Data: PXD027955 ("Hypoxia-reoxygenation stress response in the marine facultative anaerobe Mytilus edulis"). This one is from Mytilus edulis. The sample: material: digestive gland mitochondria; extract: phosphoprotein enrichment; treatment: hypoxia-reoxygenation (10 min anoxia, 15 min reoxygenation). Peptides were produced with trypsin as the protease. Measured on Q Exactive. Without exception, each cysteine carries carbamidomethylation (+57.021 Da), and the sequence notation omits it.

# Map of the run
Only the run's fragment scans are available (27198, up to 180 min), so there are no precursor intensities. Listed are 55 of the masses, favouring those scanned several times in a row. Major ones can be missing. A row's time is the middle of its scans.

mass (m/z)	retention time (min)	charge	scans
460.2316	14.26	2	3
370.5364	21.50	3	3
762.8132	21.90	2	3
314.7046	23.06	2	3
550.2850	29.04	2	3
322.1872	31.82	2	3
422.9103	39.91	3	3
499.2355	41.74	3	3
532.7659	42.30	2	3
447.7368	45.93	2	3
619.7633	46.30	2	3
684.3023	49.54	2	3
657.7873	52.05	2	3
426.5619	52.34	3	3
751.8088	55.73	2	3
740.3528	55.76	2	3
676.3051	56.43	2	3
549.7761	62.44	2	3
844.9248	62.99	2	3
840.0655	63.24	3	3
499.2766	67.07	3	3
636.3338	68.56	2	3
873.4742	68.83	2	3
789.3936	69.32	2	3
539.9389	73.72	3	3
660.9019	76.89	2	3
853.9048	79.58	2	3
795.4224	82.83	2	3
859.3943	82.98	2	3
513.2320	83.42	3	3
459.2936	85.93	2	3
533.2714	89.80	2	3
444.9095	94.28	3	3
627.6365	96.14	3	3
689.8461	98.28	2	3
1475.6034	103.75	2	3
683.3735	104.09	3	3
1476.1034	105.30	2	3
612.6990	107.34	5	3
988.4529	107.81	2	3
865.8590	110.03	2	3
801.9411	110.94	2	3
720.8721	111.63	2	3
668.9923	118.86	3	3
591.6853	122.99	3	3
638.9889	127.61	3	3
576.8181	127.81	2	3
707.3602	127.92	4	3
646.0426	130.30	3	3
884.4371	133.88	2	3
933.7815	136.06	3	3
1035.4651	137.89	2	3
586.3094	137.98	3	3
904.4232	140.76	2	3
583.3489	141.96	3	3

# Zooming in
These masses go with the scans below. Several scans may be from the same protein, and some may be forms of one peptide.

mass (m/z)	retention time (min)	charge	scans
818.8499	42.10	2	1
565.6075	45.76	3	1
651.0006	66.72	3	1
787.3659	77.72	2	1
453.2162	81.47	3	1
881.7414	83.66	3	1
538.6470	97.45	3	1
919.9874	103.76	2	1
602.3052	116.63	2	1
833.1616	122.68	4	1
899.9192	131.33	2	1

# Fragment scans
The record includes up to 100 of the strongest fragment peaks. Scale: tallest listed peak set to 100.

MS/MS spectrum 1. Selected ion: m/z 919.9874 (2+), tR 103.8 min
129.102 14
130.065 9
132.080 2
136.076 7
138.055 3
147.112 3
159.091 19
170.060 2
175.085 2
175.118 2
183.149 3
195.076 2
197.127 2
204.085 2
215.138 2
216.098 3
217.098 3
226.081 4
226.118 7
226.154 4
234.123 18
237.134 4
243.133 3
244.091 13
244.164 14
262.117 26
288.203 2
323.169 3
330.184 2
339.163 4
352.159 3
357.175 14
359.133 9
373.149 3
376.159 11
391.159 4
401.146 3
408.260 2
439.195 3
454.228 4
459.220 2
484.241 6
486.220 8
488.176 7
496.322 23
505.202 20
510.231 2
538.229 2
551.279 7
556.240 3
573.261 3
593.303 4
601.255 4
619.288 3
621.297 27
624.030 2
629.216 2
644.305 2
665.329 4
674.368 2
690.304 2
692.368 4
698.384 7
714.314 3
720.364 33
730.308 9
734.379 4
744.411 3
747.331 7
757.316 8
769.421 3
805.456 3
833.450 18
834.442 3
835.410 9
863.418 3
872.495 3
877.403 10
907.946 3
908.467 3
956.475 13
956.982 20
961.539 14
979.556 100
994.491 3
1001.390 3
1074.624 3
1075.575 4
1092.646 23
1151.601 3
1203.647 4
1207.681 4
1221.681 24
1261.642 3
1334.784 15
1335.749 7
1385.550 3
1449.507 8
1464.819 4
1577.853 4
Assignments:
147.11 → y1
496.32 → y4
698.38 → y6
769.42 → y7
979.56 → y9
1092.65 → y10
1221.68 → y11
1334.78 → y12
1577.85 → y14
262.12 → b2
376.16 → b3
505.20 → b4
747.33 → b6
129.10 → y1-H2O
961.54 → y9-H2O
1074.62 → y10-H2O
359.13 → b3-NH3
488.18 → b4-NH3
601.26 → b5-NH3
730.31 → b6-NH3
234.12 → a2
215.14 → internal-EL-CO
216.10 → internal-NE-CO
226.08 → internal-NE-H2O
237.13 → internal-HV
243.13 → internal-EL
244.09 → internal-NE
339.16 → internal-NEL-H2O
352.16 → internal-DHV
357.18 → internal-NEL
373.15 → internal-FNE-H2O
391.16 → internal-FNE
439.20 → internal-SDHV
484.24 → internal-PLASD
486.22 → internal-NELE
621.30 → internal-PLASDH
What it could be:
1. NFNELEIPLASDHVLK (firm, 99%)
From: Chromo domain-containing protein (MEDL_28068, A0A8S3S538)

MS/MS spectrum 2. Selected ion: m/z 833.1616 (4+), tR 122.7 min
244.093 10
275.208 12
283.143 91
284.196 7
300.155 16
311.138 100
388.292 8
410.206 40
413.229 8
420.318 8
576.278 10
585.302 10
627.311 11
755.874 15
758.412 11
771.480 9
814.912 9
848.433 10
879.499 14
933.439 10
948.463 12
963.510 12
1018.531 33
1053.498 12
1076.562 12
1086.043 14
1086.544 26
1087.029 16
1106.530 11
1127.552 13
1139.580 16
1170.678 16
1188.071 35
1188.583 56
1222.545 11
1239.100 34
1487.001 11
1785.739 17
Assignments:
275.21 → y2
388.29 → y3
879.50 → y7
814.91 → y13++
1086.04 → y18++
1188.07 → y20++
311.14 → b2
410.21 → b3
283.14 → a2
244.09 → internal-QD
1086.54 → y18++ 13C
1188.58 → y20++ 13C
What it could be:
1. YFVINNTTGFNDDVVDREVSYTQDFIKK picked at isotope +2 (fair, 80%)
From: Protein farnesyltransferase/geranylgeranyltransferase type-1 subunit alpha (MEDL_57126, A0A8S3UN23), if the peptide is right

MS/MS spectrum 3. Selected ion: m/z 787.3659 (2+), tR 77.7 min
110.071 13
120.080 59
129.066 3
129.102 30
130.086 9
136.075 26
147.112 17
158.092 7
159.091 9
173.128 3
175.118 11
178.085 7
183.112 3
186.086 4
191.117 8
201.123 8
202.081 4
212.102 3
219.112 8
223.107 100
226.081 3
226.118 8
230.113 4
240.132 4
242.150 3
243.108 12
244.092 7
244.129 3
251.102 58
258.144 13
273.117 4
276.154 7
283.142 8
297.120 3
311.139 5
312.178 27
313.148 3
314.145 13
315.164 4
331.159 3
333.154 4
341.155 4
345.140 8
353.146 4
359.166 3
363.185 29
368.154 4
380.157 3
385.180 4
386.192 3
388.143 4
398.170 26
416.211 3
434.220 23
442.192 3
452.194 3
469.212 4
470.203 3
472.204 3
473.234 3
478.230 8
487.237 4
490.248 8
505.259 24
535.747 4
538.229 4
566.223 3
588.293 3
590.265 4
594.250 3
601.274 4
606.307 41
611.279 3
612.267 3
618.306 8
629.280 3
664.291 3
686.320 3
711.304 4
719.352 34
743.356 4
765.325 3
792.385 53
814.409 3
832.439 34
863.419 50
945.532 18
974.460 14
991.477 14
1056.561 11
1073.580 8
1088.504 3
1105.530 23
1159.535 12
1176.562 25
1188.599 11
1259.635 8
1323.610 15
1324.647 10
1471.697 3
Assignments:
147.11 → y1
276.15 → y2
363.19 → y3
434.22 → y4
505.26 → y5
606.31 → y6
792.39 → y7
863.42 → y8
991.48 → y9
1105.53 → y10
1176.56 → y11
1323.61 → y12
251.10 → b2
398.17 → b3
469.21 → b4
711.30 → b6
129.10 → y1-H2O
130.09 → y1-NH3
258.14 → y2-H2O
416.21 → y4-H2O
588.29 → y6-H2O
974.46 → y9-NH3
487.24 → y9-H2O++
1088.50 → y10-NH3
1159.54 → y11-NH3
380.16 → b3-H2O
566.22 → b5-NH3
765.33 → b7-NH3
223.11 → a2
158.09 → internal-AN-CO
186.09 → internal-AN
191.12 → internal-FA-CO
212.10 → internal-AAS-H2O
219.11 → internal-FA
226.12 → internal-TAA-H2O
230.11 → internal-AAS
243.11 → internal-NQ
244.13 → internal-TAA
283.14 → internal-YF-CO
311.14 → internal-YF
314.15 → internal-ANQ
331.16 → internal-TAAS
333.15 → internal-FAN
359.17 → internal-AWT
385.18 → internal-ANQA
120.08 → imm. F
136.08 → imm. Y
159.09 → imm. W
What it could be:
1. SYFANQAWTAASEK (firm, 99%)
From: TSPAN13_31 (MEDL_23319, A0A8S3RJ06)
Probably mixed in: ISNADQLLTQDVEK (2+), giving b2 201.12, b3 315.16, y4 490.25, y5 618.31, y6 719.35, y7 832.44, y9 1073.58, y10 1188.60, y11 1259.64

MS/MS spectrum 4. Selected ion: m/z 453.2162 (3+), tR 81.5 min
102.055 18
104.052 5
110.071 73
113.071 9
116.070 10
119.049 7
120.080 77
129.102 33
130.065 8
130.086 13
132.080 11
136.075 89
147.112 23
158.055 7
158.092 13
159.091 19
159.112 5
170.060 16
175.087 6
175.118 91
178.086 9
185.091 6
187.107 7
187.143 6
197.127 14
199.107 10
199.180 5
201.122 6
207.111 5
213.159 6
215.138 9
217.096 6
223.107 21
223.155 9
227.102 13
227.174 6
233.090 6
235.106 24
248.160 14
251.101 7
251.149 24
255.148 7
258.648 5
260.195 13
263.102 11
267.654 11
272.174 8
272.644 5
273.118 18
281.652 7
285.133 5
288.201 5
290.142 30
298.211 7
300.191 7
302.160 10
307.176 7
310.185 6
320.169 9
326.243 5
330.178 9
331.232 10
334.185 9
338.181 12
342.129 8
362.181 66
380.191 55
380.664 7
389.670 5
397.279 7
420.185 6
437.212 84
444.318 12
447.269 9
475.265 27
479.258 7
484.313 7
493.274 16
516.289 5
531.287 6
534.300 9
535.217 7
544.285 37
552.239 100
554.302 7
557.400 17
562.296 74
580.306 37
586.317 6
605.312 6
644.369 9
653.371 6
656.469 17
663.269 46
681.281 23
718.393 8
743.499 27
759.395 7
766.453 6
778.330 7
Assignments:
175.12 → y1
290.14 → y2
437.21 → y3
552.24 → y4
681.28 → y5
778.33 → y6
389.67 → y6++
380.19 → b3
493.27 → b4
580.31 → b5
158.09 → y1-NH3
273.12 → y2-NH3
420.19 → y3-NH3
535.22 → y4-NH3
663.27 → y5-H2O
380.66 → y6-H2O++
362.18 → b3-H2O
475.27 → b4-H2O
562.30 → b5-H2O
281.65 → b5-H2O++
330.18 → b6-H2O++
102.06 → a1
215.14 → a2
185.09 → internal-SP
199.11 → internal-PE-CO
201.12 → internal-LS
223.16 → internal-IH-CO
227.10 → internal-PE
235.11 → internal-DF-CO
251.15 → internal-IH
263.10 → internal-DF
320.17 → internal-HLS-H2O
338.18 → internal-HLS
342.13 → internal-PED
110.07 → imm. H
120.08 → imm. F
What it could be:
1. EIHLSPEDFDR (firm, 99%)
From: HP domain-containing protein (MEDL_37849, A0A8S3SYM4)

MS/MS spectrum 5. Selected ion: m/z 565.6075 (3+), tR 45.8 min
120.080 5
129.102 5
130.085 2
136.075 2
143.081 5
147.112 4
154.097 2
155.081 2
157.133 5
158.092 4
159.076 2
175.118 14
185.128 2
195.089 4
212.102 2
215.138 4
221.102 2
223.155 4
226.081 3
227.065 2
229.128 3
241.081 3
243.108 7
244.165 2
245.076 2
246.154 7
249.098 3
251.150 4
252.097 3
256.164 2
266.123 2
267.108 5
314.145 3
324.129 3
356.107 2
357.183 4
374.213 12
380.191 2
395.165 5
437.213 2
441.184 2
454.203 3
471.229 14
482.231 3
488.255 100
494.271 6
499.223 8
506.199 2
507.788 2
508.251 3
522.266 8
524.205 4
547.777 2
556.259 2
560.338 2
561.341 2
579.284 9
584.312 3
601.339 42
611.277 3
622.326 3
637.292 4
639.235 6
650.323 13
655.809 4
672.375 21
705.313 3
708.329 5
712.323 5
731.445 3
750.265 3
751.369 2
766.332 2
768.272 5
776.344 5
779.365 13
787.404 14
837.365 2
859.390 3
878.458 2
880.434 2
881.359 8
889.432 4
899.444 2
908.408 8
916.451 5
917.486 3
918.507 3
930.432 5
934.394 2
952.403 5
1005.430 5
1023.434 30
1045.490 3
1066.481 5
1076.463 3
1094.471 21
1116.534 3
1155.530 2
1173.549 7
Assignments:
175.12 → y1
246.15 → y2
374.21 → y3
488.26 → y4
601.34 → y5
672.38 → y6
787.40 → y7
916.45 → y8
1045.49 → y9
1116.53 → y10
1173.55 → y11
655.81 → y12++
143.08 → b2
256.16 → b3
522.27 → b5
579.28 → b6
650.32 → b7
779.37 → b8
908.41 → b9
1023.43 → b10
1094.47 → b11
158.09 → y1-NH3
229.13 → y2-NH3
357.18 → y3-NH3
471.23 → y4-NH3
584.31 → y5-NH3
1155.53 → y11-H2O
1005.43 → b10-H2O
1076.46 → b11-H2O
494.27 → a5
622.33 → a7
751.37 → a8
1066.48 → a11
157.13 → internal-AI-CO
185.13 → internal-AI
195.09 → internal-HG
227.07 → internal-ED-H2O
243.11 → internal-NQ
245.08 → internal-ED
249.10 → internal-EH-H2O
266.12 → internal-HGA
267.11 → internal-EH
314.15 → internal-NQA
324.13 → internal-EHG
380.19 → internal-IEH
395.17 → internal-EHGA
437.21 → internal-IEHG
What it could be:
1. AAIEHGAEEDAINQAR (firm, 99%)
From: NBEA (MEDL_22140, A0A8S3RH47)

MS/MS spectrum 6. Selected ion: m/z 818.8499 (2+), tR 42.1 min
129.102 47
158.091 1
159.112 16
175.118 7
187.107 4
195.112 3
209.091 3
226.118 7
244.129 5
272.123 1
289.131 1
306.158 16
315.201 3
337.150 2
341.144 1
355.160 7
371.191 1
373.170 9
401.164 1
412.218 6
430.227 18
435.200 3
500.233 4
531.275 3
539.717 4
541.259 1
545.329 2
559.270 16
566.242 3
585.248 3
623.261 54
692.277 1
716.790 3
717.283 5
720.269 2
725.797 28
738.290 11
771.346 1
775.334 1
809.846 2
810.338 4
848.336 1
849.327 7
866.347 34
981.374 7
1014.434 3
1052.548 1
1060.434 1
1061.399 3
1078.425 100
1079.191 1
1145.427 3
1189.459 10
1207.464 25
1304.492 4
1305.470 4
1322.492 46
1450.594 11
Assignments:
175.12 → y1
306.16 → y2
435.20 → y3
566.24 → y4
623.26 → y5
738.29 → y6
866.35 → y7
981.37 → y8
1078.43 → y9
539.72 → y9++
1207.46 → y10
1322.49 → y11
1450.59 → y12
725.80 → y12++
775.33 → y13++
187.11 → b2
315.20 → b3
430.23 → b4
559.27 → b5
771.35 → b7
1014.43 → b9
158.09 → y1-NH3
289.13 → y2-NH3
848.34 → y7-H2O
849.33 → y7-NH3
1061.40 → y9-NH3
1189.46 → y10-H2O
1304.49 → y11-H2O
1305.47 → y11-NH3
716.79 → y12-H2O++
717.28 → y12-NH3++
412.22 → b4-H2O
541.26 → b5-H2O
159.11 → a2
531.28 → a5
809.85 → parent-H2O++
810.34 → parent-NH3++
244.13 → internal-KD
341.14 → internal-PDQ
355.16 → internal-KDE-H2O
373.17 → internal-KDE
What it could be:
1. SVKDEPDQN[+0.9840]GMEMR (firm, 99%)
From: Chromo domain-containing protein (MEDL_28068, A0A8S3S538)

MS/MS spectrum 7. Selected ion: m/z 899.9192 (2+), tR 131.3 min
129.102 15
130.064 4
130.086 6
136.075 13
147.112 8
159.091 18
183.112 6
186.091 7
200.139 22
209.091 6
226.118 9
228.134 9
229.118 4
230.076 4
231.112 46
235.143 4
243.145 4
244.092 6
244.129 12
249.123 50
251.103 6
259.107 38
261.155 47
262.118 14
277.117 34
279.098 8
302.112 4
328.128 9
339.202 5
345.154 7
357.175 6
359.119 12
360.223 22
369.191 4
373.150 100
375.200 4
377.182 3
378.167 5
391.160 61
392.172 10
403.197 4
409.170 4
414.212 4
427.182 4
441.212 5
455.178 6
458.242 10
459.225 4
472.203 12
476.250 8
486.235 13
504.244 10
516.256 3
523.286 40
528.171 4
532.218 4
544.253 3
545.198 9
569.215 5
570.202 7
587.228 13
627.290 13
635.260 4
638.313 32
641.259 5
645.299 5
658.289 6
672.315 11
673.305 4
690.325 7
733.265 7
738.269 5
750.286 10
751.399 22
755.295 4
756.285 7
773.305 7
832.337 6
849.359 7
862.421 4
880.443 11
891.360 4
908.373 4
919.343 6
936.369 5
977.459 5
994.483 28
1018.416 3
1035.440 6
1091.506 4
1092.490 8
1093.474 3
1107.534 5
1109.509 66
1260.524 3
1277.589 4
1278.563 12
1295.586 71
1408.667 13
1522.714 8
Assignments:
147.11 → y1
261.16 → y2
360.22 → y3
523.29 → y4
638.31 → y5
751.40 → y6
880.44 → y7
994.48 → y8
1109.51 → y9
1295.59 → y10
1408.67 → y11
1522.71 → y12
277.12 → b2
391.16 → b3
504.24 → b4
690.33 → b5
129.10 → y1-H2O
130.09 → y1-NH3
243.15 → y2-H2O
244.13 → y2-NH3
862.42 → y7-H2O
977.46 → y8-NH3
1091.51 → y9-H2O
1092.49 → y9-NH3
1277.59 → y10-H2O
1278.56 → y10-NH3
259.11 → b2-H2O
373.15 → b3-H2O
486.24 → b4-H2O
672.32 → b5-H2O
249.12 → a2
476.25 → a4
200.14 → internal-NL-CO
228.13 → internal-NL
229.12 → internal-LD
230.08 → internal-DN
244.09 → internal-NE
251.10 → internal-DY-CO
262.12 → internal-FN
279.10 → internal-DY
302.11 → internal-WD
357.18 → internal-NEL
359.12 → internal-DNE
375.20 → internal-FNL
377.18 → internal-YVN
378.17 → internal-DYV
414.21 → internal-NLW
472.20 → internal-DNEL
545.20 → internal-WDNE
136.08 → imm. Y
159.09 → imm. W
What it could be:
1. EFNLWDNELDYVNK (firm, 99%)
From: Protein farnesyltransferase/geranylgeranyltransferase type-1 subunit alpha (MEDL_57126, A0A8S3UN23)

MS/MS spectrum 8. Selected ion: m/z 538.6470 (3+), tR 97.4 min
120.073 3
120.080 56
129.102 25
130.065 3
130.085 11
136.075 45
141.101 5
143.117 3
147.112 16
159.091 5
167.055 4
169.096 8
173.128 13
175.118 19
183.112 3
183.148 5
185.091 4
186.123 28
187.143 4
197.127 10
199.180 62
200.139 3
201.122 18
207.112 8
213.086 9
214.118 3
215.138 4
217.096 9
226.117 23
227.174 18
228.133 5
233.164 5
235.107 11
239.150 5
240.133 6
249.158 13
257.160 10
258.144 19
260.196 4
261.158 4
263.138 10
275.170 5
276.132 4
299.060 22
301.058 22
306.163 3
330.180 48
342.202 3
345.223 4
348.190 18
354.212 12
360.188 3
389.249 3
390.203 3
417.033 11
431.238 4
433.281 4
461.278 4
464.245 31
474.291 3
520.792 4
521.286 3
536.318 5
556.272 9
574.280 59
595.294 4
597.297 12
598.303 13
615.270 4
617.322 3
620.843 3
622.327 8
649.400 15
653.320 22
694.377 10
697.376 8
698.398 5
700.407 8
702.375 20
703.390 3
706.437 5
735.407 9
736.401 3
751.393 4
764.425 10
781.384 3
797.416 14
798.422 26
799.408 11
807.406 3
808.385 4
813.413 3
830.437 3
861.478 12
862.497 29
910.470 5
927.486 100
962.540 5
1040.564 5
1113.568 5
Assignments:
147.11 → y1
275.17 → y2
390.20 → y3
574.28 → y5
702.38 → y6
830.44 → y7
927.49 → y8
464.25 → y8++
1040.56 → y9
520.79 → y9++
620.84 → y11++
694.38 → y12++
227.17 → b2
461.28 → b4
129.10 → y1-H2O
130.09 → y1-NH3
257.16 → y2-H2O
258.14 → y2-NH3
556.27 → y5-H2O
813.41 → y7-NH3
910.47 → y8-NH3
199.18 → a2
433.28 → a4
330.18 → internal-LFS-H2O
348.19 → internal-LFS
354.21 → internal-PQK
653.32 → internal-PQKPSD
120.08 → imm. F
What it could be:
1. LLFSLLPQKPSDQK (firm, 99%)
From: Protein YIPF3 (MEDL_65209, A0A8S3V6I7)

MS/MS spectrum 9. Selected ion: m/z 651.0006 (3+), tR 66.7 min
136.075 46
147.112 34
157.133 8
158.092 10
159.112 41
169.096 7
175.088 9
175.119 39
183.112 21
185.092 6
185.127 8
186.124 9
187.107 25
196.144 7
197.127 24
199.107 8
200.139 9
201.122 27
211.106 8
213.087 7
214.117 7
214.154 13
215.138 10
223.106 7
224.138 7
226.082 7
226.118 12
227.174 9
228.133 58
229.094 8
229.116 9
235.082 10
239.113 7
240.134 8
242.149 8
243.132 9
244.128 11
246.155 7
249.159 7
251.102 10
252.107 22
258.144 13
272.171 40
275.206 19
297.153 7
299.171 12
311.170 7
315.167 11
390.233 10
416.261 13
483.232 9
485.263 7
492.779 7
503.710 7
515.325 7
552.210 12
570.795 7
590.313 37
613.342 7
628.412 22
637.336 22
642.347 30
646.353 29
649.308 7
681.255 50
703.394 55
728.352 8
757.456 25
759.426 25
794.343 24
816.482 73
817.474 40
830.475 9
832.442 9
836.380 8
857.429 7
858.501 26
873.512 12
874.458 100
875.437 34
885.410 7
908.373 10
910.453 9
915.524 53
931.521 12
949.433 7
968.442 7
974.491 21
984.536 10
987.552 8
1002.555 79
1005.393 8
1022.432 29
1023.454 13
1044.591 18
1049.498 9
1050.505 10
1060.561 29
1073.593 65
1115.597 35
Assignments:
147.11 → y1
275.21 → y2
390.23 → y3
590.31 → y5
703.39 → y6
816.48 → y7
252.11 → b2
552.21 → b5
681.26 → b6
794.34 → b7
908.37 → b8
1022.43 → b9
187.11 → y3-NH3++
910.45 → y16-NH3++
235.08 → b2-NH3
1005.39 → b9-NH3
What it could be:
1. NHDGQELNNILIAEDKK (firm, 99%)
From: CPT2 (MEDL_45356, A0A8S3TUW5)
Probably mixed in: SVAGIGSEVQNLK (2+), giving b3 258.14, b4 315.17, y8 874.46, y11 1115.60

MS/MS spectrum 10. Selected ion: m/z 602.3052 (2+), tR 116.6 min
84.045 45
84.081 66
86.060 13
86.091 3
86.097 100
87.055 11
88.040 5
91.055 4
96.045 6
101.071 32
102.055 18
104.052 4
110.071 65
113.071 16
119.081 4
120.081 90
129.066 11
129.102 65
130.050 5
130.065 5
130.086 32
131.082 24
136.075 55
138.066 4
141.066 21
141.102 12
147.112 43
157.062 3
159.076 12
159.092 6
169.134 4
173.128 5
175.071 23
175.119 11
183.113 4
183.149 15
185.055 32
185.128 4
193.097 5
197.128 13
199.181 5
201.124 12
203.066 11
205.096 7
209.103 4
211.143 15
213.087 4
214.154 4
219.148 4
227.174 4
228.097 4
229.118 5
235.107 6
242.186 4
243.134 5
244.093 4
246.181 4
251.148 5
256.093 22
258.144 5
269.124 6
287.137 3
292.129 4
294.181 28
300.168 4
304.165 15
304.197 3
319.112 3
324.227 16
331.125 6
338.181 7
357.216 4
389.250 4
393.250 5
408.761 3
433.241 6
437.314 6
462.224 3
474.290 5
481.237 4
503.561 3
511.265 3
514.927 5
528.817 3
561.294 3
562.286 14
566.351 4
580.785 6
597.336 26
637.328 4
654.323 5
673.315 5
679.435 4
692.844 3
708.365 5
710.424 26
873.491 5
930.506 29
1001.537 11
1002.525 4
Assignments:
147.11 → y1
294.18 → y2
393.25 → y3
597.34 → y5
710.42 → y6
873.49 → y7
930.51 → y8
1001.54 → y9
203.07 → b2
331.13 → b4
129.10 → y1-H2O
130.09 → y1-NH3
185.06 → b2-H2O
256.09 → b3-H2O
88.04 → a1
175.07 → a2
101.07 → internal-AG-CO
129.07 → internal-AG
131.08 → internal-SA-CO
141.07 → internal-SA-H2O
159.08 → internal-SA
205.10 → internal-GF
292.13 → internal-AGY
304.17 → internal-GFV
84.08 → imm. K-NH3
86.10 → imm. L/I
120.08 → imm. F
136.08 → imm. Y
What it could be:
1. DSAGYIGFVFK (firm, 99%)
From: SDCBP (MEDL_6398, A0A8S3QB22)

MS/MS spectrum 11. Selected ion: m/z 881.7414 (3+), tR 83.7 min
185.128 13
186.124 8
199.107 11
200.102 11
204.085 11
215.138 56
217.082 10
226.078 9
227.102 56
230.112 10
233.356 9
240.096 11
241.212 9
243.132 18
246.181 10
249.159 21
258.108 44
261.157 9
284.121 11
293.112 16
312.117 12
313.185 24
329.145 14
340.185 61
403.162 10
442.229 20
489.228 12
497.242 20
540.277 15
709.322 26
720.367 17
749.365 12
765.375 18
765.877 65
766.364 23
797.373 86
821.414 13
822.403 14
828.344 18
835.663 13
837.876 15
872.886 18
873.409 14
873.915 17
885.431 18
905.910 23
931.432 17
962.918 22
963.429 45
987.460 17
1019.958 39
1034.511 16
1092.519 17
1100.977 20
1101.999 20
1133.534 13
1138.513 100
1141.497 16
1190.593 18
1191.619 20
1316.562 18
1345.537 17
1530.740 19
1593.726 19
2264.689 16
Assignments:
246.18 → y2
540.28 → y4
885.43 → y7
1593.73 → y14
797.37 → y14++
962.92 → y17++
1100.98 → y19++
185.13 → b2
313.19 → b3
442.23 → b4
720.37 → y6-CH4SO
821.41 → y7-CH4SO
765.38 → y14-CH4SO++
765.88 → y14-CH4SO++ 13C
What it could be:
1. LAQEYIDTDPAGRDPDTPM[+15.9949]YMVK picked at isotope +1 (fair, 80%)
2. LAQEYIDTDPAGRDPDTPMYM[+15.9949]VK picked at isotope +1 (speculative, 10%)
From: HP domain-containing protein (MEDL_37849, A0A8S3SYM4)

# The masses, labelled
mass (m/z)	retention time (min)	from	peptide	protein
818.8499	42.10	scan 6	SVKDEPDQN[+0.9840]GMEMR	Chromo domain-containing protein (A0A8S3S538)
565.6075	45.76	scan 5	AAIEHGAEEDAINQAR	NBEA (A0A8S3RH47)
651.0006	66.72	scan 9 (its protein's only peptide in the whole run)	NHDGQELNNILIAEDKK	CPT2 (A0A8S3TUW5) (rests on one peptide)
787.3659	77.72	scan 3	SYFANQAWTAASEK	TSPAN13_31 (A0A8S3RJ06)
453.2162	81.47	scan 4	EIHLSPEDFDR	HP domain-containing protein (A0A8S3SYM4)
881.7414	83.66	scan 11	LAQEYIDTDPAGRDPDTPM[+15.9949]YMVK picked at isotope +1 (site uncertain)	HP domain-containing protein (A0A8S3SYM4)
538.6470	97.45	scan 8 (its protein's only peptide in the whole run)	LLFSLLPQKPSDQK	Protein YIPF3 (A0A8S3V6I7) (rests on one peptide)
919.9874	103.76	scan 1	NFNELEIPLASDHVLK	Chromo domain-containing protein (A0A8S3S538)
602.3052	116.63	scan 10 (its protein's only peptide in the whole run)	DSAGYIGFVFK	SDCBP (A0A8S3QB22) (rests on one peptide)
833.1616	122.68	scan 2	YFVINNTTGFNDDVVDREVSYTQDFIKK picked at isotope +2 (uncertain)	Protein farnesyltransferase/geranylgeranyltransferase type-1 subunit alpha (A0A8S3UN23), if the peptide is right
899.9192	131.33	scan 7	EFNLWDNELDYVNK	Protein farnesyltransferase/geranylgeranyltransferase type-1 subunit alpha (A0A8S3UN23)

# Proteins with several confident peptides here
- Scans 1 and 6: 2 peptides of Chromo domain-containing protein (MEDL_28068, A0A8S3S538). These scans cover residues 128-143 and 205-218 of its 455 residues.
- Scans 4 and 11: 2 peptides of HP domain-containing protein (MEDL_37849, A0A8S3SYM4). These scans cover residues 365-387 and 453-463 of its 490 residues.